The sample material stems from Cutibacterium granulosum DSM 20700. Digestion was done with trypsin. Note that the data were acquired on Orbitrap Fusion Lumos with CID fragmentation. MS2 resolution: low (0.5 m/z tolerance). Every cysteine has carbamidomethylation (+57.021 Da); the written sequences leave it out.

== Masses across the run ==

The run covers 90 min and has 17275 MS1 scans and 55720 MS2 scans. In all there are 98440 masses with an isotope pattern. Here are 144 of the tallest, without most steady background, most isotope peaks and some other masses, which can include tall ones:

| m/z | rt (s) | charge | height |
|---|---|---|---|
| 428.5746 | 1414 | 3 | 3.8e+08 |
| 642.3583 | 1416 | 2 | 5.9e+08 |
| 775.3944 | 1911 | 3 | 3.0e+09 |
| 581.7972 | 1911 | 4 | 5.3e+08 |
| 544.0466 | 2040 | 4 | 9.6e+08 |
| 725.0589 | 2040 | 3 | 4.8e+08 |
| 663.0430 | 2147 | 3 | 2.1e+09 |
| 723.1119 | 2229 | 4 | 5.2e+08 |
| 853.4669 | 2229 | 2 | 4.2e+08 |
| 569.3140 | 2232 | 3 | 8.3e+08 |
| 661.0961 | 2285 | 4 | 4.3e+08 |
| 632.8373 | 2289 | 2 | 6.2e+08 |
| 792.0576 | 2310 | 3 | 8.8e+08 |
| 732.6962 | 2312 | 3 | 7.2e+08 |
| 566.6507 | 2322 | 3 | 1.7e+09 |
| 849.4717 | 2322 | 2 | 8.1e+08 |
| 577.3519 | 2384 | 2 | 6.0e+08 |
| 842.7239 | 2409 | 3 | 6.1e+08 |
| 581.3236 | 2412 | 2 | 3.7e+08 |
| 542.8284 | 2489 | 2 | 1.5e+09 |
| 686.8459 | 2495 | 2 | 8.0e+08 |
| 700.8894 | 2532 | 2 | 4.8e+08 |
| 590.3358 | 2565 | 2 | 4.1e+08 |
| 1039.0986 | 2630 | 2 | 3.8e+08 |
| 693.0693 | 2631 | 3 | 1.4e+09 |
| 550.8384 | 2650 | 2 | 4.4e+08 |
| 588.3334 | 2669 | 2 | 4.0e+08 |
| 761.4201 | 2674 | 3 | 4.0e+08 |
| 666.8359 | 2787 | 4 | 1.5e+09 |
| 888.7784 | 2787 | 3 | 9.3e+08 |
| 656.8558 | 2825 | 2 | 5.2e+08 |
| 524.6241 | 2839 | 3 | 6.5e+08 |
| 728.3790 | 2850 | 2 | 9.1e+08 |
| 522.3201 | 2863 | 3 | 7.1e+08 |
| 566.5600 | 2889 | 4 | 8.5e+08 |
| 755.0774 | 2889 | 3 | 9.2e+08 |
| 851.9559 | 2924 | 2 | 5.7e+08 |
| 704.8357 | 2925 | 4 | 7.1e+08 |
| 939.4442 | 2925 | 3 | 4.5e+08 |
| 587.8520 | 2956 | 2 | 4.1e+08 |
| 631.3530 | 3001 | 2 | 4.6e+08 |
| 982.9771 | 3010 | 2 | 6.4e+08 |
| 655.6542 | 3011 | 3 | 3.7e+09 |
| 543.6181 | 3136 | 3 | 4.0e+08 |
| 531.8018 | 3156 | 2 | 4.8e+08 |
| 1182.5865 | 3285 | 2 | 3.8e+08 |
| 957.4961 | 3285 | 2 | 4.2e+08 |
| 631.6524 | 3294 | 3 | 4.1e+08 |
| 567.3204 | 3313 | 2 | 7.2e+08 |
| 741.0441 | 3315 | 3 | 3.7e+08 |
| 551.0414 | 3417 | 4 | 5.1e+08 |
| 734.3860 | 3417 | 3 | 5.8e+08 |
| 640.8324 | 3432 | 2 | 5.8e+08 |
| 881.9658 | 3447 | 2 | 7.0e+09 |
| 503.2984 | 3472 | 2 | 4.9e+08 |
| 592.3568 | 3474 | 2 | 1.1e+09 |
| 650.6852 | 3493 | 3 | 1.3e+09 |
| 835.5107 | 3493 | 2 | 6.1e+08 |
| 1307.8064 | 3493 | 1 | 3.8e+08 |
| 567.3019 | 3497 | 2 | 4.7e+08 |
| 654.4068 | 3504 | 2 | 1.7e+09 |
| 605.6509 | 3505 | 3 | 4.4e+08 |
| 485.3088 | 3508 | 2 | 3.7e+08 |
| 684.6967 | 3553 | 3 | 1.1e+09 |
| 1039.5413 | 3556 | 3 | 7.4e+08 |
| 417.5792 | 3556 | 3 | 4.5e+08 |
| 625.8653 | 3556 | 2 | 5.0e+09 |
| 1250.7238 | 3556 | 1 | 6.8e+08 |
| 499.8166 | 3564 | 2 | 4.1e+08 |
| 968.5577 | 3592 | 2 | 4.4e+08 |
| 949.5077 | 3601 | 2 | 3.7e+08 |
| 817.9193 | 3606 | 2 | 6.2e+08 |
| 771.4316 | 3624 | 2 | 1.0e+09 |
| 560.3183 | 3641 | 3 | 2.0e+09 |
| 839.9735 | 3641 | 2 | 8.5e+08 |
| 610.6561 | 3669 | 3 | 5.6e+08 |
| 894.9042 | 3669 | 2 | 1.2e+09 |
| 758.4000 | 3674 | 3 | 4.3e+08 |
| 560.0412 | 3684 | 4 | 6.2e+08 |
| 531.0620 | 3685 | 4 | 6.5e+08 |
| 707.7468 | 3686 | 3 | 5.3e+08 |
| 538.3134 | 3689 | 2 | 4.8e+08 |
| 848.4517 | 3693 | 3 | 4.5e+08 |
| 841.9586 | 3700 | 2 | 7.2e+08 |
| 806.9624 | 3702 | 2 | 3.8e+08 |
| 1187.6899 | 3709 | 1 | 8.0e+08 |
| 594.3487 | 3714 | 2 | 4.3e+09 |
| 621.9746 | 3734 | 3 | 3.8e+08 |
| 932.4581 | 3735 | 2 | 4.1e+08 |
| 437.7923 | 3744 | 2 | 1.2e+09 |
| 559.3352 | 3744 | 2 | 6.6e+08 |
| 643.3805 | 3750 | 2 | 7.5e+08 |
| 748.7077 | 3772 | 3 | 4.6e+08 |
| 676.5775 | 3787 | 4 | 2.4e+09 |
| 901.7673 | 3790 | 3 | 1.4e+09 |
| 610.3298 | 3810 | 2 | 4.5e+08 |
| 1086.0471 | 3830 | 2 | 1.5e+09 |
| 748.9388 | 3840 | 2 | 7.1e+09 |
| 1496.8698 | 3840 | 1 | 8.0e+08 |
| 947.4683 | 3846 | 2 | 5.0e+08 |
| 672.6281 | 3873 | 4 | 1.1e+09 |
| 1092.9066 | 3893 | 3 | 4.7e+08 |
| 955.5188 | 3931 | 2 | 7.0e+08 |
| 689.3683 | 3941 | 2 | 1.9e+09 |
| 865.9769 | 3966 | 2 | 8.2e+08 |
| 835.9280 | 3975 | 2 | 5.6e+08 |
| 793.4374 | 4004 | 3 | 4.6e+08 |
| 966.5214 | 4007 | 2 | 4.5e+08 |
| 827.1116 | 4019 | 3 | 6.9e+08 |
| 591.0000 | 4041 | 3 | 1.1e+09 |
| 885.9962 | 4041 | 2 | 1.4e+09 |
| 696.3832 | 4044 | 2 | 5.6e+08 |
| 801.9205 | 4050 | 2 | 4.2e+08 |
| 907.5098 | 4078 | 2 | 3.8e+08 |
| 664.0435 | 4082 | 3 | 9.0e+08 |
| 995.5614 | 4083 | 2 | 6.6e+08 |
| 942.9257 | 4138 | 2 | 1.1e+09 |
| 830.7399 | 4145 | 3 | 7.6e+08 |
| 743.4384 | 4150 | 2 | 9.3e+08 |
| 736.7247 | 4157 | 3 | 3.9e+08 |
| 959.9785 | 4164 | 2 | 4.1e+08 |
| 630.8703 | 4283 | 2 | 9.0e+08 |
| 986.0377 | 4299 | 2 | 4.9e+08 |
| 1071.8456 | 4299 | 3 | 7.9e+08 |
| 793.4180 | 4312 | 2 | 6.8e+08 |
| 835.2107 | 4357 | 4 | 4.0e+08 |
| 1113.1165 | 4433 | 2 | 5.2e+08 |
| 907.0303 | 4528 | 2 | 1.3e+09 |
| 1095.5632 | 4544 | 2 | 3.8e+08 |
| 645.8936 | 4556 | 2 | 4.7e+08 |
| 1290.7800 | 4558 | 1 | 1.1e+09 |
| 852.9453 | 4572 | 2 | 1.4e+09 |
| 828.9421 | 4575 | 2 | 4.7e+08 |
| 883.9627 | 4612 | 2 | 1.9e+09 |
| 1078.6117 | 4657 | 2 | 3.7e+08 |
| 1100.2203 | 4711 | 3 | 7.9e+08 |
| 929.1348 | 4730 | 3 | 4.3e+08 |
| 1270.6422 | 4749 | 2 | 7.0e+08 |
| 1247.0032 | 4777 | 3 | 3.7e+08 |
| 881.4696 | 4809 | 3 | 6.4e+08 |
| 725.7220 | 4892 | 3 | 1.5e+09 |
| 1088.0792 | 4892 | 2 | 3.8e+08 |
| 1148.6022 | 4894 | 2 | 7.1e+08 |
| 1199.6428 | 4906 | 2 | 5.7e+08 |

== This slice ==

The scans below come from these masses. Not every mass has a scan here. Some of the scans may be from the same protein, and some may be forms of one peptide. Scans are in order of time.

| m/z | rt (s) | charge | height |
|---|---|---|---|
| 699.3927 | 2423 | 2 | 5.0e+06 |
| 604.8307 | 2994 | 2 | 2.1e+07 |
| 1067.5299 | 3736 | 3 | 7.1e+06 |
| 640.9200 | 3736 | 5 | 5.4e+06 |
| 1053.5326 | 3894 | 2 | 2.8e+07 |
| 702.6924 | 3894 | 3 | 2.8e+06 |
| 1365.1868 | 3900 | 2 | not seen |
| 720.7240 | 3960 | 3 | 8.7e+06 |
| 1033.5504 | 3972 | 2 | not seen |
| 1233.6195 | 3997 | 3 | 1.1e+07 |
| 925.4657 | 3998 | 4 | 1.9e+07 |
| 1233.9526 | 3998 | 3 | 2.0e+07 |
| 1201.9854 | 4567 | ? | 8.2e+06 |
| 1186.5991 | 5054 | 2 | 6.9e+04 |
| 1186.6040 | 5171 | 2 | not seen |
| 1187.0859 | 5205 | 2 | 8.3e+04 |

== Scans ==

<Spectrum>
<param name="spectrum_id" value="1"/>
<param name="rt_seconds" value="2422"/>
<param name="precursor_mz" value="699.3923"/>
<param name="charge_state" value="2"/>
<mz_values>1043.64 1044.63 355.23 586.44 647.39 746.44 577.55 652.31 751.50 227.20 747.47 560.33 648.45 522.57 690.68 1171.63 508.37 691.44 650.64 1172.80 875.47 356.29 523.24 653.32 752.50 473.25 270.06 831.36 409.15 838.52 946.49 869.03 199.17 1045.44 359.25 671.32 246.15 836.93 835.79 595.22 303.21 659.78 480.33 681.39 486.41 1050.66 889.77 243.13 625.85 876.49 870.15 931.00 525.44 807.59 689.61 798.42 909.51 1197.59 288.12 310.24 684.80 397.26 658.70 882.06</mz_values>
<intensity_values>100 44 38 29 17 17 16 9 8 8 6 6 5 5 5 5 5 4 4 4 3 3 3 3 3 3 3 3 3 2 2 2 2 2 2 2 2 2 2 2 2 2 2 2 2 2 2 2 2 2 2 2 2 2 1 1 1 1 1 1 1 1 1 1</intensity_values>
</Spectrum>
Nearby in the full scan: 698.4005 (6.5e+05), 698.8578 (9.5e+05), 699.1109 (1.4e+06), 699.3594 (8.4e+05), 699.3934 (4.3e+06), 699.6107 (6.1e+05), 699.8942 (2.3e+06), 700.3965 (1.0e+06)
Suggested sequence: LIQPAEVSSNLAR
Match confidence: very strong
Source protein: Glutamyl-tRNA(Gln) amidotransferase subunit A (gatA, A0A9X5LTY4)
Interpreted peaks: a2+ 199.17, b2+ 227.20, y2+ 246.15, b3+ 355.23, b3+ 13C 356.29, y3+ 359.25, y4+ 473.25, b5+ 523.24, y5+ 560.33, y11-H2O++ 577.55, y11++ 586.44, y6+ 647.39, y6+ 13C 648.45, b6+ 652.31, b6+ 13C 653.32, y7+ 746.44, y7+ 13C 747.47, b7+ 751.50, b7+ 13C 752.50, b8+ 838.52, y8+ 875.47, y8+ 13C 876.49, y9+ 946.49, y10+ 1043.64, y10+ 13C 1044.63, y11+ 1171.63, y11+ 13C 1172.80

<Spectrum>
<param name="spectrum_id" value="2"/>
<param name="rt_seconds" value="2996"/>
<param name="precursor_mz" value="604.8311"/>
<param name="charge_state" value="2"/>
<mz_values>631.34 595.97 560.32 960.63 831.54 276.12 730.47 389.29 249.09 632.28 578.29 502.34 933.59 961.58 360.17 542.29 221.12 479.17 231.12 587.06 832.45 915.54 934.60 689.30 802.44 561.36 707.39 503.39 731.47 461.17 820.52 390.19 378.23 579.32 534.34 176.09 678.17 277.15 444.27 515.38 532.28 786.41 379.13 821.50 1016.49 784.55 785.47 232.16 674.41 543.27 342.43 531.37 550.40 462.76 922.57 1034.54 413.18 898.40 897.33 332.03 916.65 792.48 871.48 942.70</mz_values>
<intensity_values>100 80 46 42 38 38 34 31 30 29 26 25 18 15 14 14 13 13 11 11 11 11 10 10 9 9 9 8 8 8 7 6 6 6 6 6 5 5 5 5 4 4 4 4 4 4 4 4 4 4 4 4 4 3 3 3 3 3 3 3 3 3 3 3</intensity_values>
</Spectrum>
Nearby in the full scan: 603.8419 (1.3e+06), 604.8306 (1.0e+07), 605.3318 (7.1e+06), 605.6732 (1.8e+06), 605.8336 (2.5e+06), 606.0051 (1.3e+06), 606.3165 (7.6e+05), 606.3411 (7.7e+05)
Suggested sequence: FTETVELLTR
Match confidence: very strong
Source protein: Glutamyl-tRNA(Gln) amidotransferase subunit A (gatA, A0A9X5LTY4)
Interpreted peaks: a2+ 221.12, b2-H2O+ 231.12, b2+ 249.09, y2+ 276.12, b3-H2O+ 360.17, b3+ 378.23, y3+ 389.29, y3+ 13C 390.19, b4-H2O+ 461.17, b4+ 479.17, y4+ 502.34, y4+ 13C 503.39, y9++ 531.37, a5+ 550.40, b5-H2O+ 560.32, b5-H2O+ 13C 561.36, b5+ 578.29, b5+ 13C 579.32, p-H2O++ 595.97, y5+ 631.34, y5+ 13C 632.28, b6-H2O+ 689.30, b6+ 707.39, y6+ 730.47, y6+ 13C 731.47, a7+ 792.48, b7-H2O+ 802.44, b7+ 820.52, b7+ 13C 821.50, y7+ 831.54, y7+ 13C 832.45, b8-H2O+ 915.54, b8-H2O+ 13C 916.65, b8+ 933.59, b8+ 13C 934.60, y8+ 960.63, y8+ 13C 961.58, b9-H2O+ 1016.49, b9+ 1034.54

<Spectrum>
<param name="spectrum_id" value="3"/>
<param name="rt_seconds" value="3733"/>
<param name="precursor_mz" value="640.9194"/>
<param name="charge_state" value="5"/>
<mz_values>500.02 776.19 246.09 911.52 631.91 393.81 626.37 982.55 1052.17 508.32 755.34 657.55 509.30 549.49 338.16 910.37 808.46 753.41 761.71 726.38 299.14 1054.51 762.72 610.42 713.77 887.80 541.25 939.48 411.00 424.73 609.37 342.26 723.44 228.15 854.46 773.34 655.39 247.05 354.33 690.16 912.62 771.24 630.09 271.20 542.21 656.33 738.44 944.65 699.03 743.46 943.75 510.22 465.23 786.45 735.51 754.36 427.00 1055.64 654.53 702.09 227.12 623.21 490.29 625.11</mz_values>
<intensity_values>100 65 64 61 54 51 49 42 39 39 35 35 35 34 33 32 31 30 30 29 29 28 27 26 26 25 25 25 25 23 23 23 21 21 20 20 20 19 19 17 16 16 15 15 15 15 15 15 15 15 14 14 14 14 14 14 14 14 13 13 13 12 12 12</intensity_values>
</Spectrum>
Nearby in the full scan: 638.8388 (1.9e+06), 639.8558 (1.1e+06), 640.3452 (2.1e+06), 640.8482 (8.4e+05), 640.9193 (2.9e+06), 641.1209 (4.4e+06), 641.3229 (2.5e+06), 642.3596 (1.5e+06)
Suggested sequence: VGAAVEHALEESWGHSLLSEVPDPAKEDAR at M+1
Match confidence: strong
Source protein: Glutamyl-tRNA(Gln) amidotransferase subunit A (gatA, A0A9X5LTY4)
Interpreted peaks: b3+ 228.15, y2+ 246.09, b4+ 299.14, y7++ 393.81, b9++ 424.73, y4+ 490.29, y9++ 500.02, y10++ 549.49, y12++ 657.55, b8+ 735.51, y7+ 786.45, b17++ 887.80, b20++ 1052.17

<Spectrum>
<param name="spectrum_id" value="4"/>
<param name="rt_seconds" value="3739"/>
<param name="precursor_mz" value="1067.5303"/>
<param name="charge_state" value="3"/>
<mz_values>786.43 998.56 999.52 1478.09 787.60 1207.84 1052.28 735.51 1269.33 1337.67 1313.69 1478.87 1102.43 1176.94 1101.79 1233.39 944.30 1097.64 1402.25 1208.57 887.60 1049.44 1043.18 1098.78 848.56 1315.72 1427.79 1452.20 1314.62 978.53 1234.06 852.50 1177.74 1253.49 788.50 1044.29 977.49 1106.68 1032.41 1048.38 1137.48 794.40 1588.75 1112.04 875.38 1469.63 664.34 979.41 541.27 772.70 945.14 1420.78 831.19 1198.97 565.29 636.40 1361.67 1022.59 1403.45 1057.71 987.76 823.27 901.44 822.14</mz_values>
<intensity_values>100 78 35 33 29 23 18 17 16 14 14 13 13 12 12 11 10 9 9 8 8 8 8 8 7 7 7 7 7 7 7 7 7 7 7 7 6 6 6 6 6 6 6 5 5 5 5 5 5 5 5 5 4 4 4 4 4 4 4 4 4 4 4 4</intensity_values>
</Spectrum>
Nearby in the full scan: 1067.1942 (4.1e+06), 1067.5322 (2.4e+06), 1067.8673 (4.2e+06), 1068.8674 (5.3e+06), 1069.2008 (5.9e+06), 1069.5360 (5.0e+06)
Suggested sequence: VGAAVEHALEESWGHSLLSEVPDPAKEDAR at M+1
Match confidence: very strong
Source protein: Glutamyl-tRNA(Gln) amidotransferase subunit A (gatA, A0A9X5LTY4)
Interpreted peaks: a7+ 636.40, b7+ 664.34, b8+ 735.51, y7+ 786.43, b16++ 831.19, b9+ 848.56, b17++ 887.60, y8+ 901.44, b18++ 944.30, b10+ 977.49, b19++ 987.76, y9+ 998.56, y9+ 13C 999.52, b20++ 1052.28, y10+ 1097.64, y10+ 13C 1098.78, b21++ 1101.79, b11+ 1106.68, y20++ 1112.04, y21++ 1176.94, b23++ 1207.84, y11-H2O+ 1208.57, y22++ 1233.39, y12+ 1313.69, y12+ 13C 1314.62, b13-H2O+ 1361.67, b28++ 1478.09

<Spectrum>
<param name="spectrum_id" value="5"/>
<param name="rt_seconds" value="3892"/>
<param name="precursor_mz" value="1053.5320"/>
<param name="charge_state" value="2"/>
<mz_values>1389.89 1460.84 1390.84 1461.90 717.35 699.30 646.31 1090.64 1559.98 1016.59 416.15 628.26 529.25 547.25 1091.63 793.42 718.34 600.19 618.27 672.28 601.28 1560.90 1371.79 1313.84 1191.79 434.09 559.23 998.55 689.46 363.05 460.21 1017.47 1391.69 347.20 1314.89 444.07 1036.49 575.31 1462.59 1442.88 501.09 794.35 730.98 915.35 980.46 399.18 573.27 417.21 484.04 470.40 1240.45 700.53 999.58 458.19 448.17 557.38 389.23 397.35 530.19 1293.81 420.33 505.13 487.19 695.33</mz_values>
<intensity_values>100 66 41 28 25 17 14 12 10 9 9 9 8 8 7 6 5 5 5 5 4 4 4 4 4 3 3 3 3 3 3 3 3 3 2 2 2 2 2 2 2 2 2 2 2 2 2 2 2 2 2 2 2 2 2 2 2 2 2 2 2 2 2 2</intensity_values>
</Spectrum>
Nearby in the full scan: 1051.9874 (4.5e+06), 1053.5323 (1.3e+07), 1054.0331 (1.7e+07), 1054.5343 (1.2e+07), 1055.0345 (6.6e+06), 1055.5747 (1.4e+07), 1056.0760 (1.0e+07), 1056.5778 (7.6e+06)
Suggested sequence: SCDALVAPTTPTVAFTLGER
Match confidence: strong
Source protein: Glutamyl-tRNA(Gln) amidotransferase subunit A (gatA, A0A9X5LTY4)
Interpreted peaks: b3+ 363.05, b4-H2O+ 416.15, b4-H2O+ 13C 417.21, b4+ 434.09, b5-H2O+ 529.25, b5-H2O+ 13C 530.19, b5+ 547.25, y5+ 575.31, a6+ 618.27, b6-H2O+ 628.26, b6+ 646.31, a7+ 689.46, b7-H2O+ 699.30, b7+ 717.35, b7+ 13C 718.34, y14++ 730.98, y7+ 793.42, y7+ 13C 794.35, b9+ 915.35, b10-H2O+ 998.55, b10-H2O+ 13C 999.58, b10+ 1016.59, b10+ 13C 1017.47, y10+ 1090.64, y10+ 13C 1091.63, y11+ 1191.79, b13+ 1313.84, b13+ 13C 1314.89, y13-H2O+ 1371.79, y13+ 1389.89, y13+ 13C 1390.84, y14-H2O+ 1442.88, y14+ 1460.84, y14+ 13C 1461.90, y15+ 1559.98, y15+ 13C 1560.90

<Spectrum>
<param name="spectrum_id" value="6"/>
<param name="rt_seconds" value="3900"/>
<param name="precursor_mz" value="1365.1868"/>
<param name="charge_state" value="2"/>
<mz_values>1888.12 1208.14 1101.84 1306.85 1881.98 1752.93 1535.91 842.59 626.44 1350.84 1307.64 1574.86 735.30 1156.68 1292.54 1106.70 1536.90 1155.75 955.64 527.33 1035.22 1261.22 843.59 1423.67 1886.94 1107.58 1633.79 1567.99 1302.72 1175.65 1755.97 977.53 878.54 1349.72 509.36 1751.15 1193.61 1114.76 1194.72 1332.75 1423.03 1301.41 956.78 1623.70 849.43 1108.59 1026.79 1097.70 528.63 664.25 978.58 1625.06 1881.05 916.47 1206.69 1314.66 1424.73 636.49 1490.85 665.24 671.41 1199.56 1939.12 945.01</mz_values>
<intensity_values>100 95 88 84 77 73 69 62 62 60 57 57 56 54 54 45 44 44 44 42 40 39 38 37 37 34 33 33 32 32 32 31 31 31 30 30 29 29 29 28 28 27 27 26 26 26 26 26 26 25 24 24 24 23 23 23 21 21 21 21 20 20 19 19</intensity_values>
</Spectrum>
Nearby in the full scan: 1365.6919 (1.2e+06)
Suggested sequence: VGAAVEHALEESWGHSLLSEVPDPAK at M+1
Match confidence: very strong
Source protein: Glutamyl-tRNA(Gln) amidotransferase subunit A (gatA, A0A9X5LTY4)
Interpreted peaks: b6-H2O+ 509.36, y5+ or b6+ 527.33, y6+ 626.44, a7+ 636.49, b7+ 664.25, y8+ 842.59, y8+ 13C 843.59, y9+ 955.64, y9+ 13C 956.78, b10+ 977.53, b10+ 13C 978.58, y20++ or b21++ 1101.84, b11+ 1106.70, b11+ 13C 1107.58, y11+ 1155.75, b12-H2O+ 1175.65, b12+ 1193.61, y22-H2O++ 1206.69, y13-NH3+ 1332.75, y13+ 1349.72, y14+ 1535.91, y14+ 13C 1536.90, b17-H2O+ 1755.97, y17+ 1881.05, b18+ 1886.94

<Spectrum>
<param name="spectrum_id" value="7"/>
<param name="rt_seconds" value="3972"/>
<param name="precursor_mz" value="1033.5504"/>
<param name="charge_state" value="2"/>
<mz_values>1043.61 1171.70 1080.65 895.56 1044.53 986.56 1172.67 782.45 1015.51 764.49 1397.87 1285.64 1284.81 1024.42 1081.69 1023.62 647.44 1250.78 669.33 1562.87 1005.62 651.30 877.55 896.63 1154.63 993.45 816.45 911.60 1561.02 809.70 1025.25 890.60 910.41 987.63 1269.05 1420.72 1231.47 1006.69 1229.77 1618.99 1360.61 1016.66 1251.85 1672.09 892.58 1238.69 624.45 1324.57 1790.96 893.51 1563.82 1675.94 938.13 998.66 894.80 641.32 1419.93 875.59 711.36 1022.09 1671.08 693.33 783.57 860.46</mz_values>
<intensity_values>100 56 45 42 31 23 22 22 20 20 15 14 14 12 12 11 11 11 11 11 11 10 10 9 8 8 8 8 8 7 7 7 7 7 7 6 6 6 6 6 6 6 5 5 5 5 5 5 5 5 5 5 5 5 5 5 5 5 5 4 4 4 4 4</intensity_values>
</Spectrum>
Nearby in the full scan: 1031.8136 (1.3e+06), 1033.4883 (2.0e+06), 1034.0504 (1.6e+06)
Relative to scan 1, this peptide measures about 668.32 Da heavier. The peaks in common include that scan's y6+, y8+, y10+ and y11+. Shifted by that mass: scan 1's b2+ to 895.56 (b8+ here), b3+ to 1023.62 (b9+ here), b7+ to 1419.93 (b13+ here).
Suggested sequence: ALSAYYLIQPAEVSSNLAR
Match confidence: strong
Source protein: Glutamyl-tRNA(Gln) amidotransferase subunit A (gatA, A0A9X5LTY4)
Interpreted peaks: a6+ 641.32, y6+ 647.44, b6-H2O+ 651.30, b6+ 669.33, b7-H2O+ 764.49, b7+ 782.45, b7+ 13C 783.57, y8+ 875.59, b8-H2O+ 877.55, b8+ 895.56, b8+ 13C 896.63, b9-H2O+ 1005.62, b9+ 1023.62, p-H2O++ 1024.42, y10+ 1043.61, y10+ 13C 1044.53, y11-NH3+ 1154.63, y11+ 1171.70, y11+ 13C 1172.67, y12+ 1284.81, y12+ 13C 1285.64, y13+ 1397.87, b13+ 1419.93, y14+ 1561.02

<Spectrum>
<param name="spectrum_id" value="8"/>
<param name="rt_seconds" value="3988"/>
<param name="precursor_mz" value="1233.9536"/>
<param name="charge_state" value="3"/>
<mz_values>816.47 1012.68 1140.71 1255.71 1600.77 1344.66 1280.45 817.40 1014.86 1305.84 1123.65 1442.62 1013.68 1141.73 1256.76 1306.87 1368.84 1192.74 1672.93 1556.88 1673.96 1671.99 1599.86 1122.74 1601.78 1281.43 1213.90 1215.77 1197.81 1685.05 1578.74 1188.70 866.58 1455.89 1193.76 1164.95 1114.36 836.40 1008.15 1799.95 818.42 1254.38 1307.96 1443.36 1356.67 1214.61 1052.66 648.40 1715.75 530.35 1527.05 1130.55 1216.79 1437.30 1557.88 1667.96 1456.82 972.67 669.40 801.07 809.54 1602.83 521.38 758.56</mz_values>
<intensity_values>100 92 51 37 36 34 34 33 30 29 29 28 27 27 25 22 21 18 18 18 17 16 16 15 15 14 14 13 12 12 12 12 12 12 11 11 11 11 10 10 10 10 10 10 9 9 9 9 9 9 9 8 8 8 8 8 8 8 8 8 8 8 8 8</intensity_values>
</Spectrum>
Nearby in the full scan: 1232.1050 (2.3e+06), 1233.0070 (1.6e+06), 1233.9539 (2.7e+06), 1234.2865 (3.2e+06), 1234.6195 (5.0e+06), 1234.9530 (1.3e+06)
Suggested sequence: TVLDTALLHEVIGGHDPMDQTSIDQ[Deamidated]PVPATTEAAR
Match confidence: weak
Alternatives: TVLDTALLHEVIGGHDPMDQ[Deamidated]TSIDQPVPATTEAAR, very weak; TVLDTALLHEVIGGHDPMDQTSIDQPVPATTEAAR at M+1, very weak
Source protein: Glutamyl-tRNA(Gln) amidotransferase subunit A (gatA, A0A9X5LTY4)
Interpreted peaks, taking the likeliest candidate: b5+ 530.35, y6+ 648.40, b8-H2O+ 809.54, y8+ 816.47, y8+ 13C 817.40, b19++ 1008.15, y10+ 1012.68, y10+ 13C 1013.68, b21++ 1122.74, y11-H2O+ 1123.65, y11+ 1141.73, b11+ 1192.74, b11+ 13C 1193.76, b23-H2O++ 1213.90, b24++ 1280.45, b12+ 1305.84, b12+ 13C 1306.87, b25++ 1344.66, y26++ 1368.84, y27++ 1437.30, y14+ 1456.82, b29++ 1527.05, b15+ 1556.88, y15+ 1557.88, y16-H2O+ 1667.96, b16+ 1671.99, b16+ 13C 1672.93, y32-H2O++ 1685.05, y34++ 1799.95

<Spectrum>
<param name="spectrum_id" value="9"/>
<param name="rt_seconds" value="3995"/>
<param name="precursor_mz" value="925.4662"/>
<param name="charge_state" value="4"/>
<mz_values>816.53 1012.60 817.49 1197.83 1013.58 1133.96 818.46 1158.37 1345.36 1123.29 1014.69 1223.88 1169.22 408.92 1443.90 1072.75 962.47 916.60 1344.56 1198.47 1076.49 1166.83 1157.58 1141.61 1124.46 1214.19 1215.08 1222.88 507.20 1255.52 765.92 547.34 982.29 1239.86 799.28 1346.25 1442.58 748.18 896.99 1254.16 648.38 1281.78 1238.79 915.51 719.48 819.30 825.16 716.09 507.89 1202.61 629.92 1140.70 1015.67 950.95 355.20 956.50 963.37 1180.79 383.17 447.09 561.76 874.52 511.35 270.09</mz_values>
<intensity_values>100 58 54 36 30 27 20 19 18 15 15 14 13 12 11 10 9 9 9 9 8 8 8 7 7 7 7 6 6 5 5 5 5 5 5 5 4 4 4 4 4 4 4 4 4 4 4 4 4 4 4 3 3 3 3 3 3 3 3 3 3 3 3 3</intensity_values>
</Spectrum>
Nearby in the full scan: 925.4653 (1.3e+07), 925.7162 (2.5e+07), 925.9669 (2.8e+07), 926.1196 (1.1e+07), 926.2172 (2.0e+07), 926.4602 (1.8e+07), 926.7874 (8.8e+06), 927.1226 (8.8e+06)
Suggested sequence: TVLDTALLHEVIGGHDPMDQTSIDQPVPATTEAAR
Match confidence: strong
Source protein: Glutamyl-tRNA(Gln) amidotransferase subunit A (gatA, A0A9X5LTY4)
Interpreted peaks: y8++ 408.92, y6+ 648.38, y7+ 719.48, y8+ 816.53, y8+ 13C 817.49, y9+ 915.51, y10+ 1012.60, y10+ 13C 1013.58, y22++ 1169.22, y23++ 1197.83, b23++ 1222.88, y24++ 1254.16, y12+ 1255.52, b25++ or b13-H2O+ 1344.56

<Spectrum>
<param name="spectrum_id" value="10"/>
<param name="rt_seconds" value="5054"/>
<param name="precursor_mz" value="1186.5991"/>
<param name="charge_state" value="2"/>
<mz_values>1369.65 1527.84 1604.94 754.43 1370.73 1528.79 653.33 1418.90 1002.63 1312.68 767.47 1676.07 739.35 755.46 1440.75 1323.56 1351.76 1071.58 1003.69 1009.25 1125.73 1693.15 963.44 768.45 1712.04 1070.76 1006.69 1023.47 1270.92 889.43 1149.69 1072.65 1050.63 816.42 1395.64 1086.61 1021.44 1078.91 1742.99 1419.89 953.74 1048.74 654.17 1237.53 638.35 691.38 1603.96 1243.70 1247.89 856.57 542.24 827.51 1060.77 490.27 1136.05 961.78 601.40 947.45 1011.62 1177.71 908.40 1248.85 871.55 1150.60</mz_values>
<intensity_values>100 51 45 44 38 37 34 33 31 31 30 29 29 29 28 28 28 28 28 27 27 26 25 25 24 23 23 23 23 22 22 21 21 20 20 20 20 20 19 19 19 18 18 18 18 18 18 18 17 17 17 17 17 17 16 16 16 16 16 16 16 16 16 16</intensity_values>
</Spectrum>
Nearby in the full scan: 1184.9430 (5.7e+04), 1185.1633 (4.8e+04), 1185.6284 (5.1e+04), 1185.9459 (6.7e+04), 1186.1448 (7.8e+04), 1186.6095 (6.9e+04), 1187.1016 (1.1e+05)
Suggested sequence: IILGTYALSAGYFDAYYGSAQK
Match confidence: strong
Source protein: Glutamyl-tRNA(Gln) amidotransferase subunit A (gatA, A0A9X5LTY4)
Interpreted peaks: y5+ 490.27, y6+ 653.33, y6+ 13C 654.17, y7+ 816.42, b8-H2O+ 827.51, y16++ 856.57, y9+ 1002.63, b11+ 1060.77, y10+ 1149.69, y10+ 13C 1150.60, p-H2O++ 1177.71, y11+ 1312.68, y12-H2O+ 1351.76, y12+ 1369.65, y13+ 1440.75, y14+ 1527.84, y14+ 13C 1528.79, y16+ 1712.04

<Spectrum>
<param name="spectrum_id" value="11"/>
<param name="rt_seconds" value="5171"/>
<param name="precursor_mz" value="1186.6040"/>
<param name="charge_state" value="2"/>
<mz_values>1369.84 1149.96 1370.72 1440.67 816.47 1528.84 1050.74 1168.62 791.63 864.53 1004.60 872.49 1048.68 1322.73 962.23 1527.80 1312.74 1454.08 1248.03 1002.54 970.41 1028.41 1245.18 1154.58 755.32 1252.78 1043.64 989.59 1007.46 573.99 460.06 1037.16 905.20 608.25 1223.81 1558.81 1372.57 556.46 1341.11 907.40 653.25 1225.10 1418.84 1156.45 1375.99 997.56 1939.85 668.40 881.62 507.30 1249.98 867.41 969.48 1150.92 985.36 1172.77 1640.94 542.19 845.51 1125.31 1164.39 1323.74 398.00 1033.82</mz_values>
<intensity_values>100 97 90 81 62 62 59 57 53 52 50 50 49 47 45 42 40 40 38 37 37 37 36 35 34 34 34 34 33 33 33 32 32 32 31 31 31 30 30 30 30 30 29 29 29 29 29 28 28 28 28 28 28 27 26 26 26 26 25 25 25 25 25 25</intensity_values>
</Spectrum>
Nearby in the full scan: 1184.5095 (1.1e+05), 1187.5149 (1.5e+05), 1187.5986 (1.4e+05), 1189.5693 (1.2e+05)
The same precursor as scan 10, but 2 min later. Recurring here: scan 10's y6+, y7+, y9+, y11+, y12+, y13+ and y14+.
Suggested sequence: IILGTYALSAGYFDAYYGSAQK
Match confidence: strong
Source protein: Glutamyl-tRNA(Gln) amidotransferase subunit A (gatA, A0A9X5LTY4)
Interpreted peaks: y6+ 653.25, y7+ 816.47, b8+ 845.51, y9+ 1002.54, b12+ 1223.81, y11+ 1312.74, y12+ 1369.84, y12+ 13C 1370.72, y13+ 1440.67, y14+ 1527.80, y15+ 1640.94, b18+ 1939.85

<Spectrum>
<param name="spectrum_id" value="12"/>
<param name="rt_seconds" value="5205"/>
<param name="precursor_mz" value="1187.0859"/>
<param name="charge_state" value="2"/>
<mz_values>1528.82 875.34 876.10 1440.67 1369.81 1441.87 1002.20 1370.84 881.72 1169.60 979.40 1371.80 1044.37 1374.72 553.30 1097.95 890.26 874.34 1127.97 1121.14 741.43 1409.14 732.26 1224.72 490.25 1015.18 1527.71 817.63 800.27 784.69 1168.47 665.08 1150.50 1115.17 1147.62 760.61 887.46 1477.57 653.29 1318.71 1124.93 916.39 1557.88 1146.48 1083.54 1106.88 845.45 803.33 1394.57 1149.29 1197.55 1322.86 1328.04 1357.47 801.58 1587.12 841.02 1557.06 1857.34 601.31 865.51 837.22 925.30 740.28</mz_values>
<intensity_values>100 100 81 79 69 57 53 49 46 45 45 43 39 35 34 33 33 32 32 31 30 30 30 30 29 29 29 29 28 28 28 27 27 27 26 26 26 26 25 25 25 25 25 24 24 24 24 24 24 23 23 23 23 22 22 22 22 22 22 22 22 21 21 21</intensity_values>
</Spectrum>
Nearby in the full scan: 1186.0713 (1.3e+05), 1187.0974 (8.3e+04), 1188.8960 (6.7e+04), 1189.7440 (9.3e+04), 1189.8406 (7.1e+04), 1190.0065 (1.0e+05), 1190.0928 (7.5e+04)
Suggested sequence: none found

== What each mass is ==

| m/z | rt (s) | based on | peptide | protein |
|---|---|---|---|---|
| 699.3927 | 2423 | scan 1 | LIQPAEVSSNLAR | gatA |
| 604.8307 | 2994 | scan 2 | FTETVELLTR | gatA |
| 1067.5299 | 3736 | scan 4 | VGAAVEHALEESWGHSLLSEVPDPAKEDAR at M+1 | gatA |
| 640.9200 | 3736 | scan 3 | VGAAVEHALEESWGHSLLSEVPDPAKEDAR at M+1 | gatA |
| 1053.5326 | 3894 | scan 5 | SCDALVAPTTPTVAFTLGER | gatA |
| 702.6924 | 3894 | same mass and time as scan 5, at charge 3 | SCDALVAPTTPTVAFTLGER | gatA |
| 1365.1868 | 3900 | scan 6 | VGAAVEHALEESWGHSLLSEVPDPAK at M+1 | gatA |
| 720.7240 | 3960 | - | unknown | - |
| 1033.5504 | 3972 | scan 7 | ALSAYYLIQPAEVSSNLAR | gatA |
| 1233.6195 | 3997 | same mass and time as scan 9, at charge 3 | TVLDTALLHEVIGGHDPMDQTSIDQPVPATTEAAR | gatA |
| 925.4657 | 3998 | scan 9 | TVLDTALLHEVIGGHDPMDQTSIDQPVPATTEAAR | gatA |
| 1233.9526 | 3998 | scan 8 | TVLDTALLHEVIGGHDPMDQTSIDQ[Deamidated]PVPATTEAAR (modification uncertain) | gatA |
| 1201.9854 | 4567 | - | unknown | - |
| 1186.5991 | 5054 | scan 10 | IILGTYALSAGYFDAYYGSAQK | gatA |
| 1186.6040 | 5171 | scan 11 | IILGTYALSAGYFDAYYGSAQK | gatA |
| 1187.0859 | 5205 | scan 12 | unknown | - |

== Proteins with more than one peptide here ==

- Scans 1, 2, 3, 4, 5, 6, 7, 8, 9, 10 and 11: 8 peptides of Glutamyl-tRNA(Gln) amidotransferase subunit A (gatA, A0A9X5LTY4). These scans cover residues 220-254, 282-291, 307-325, 363-384, 399-418 and 472-501 of its 501 residues.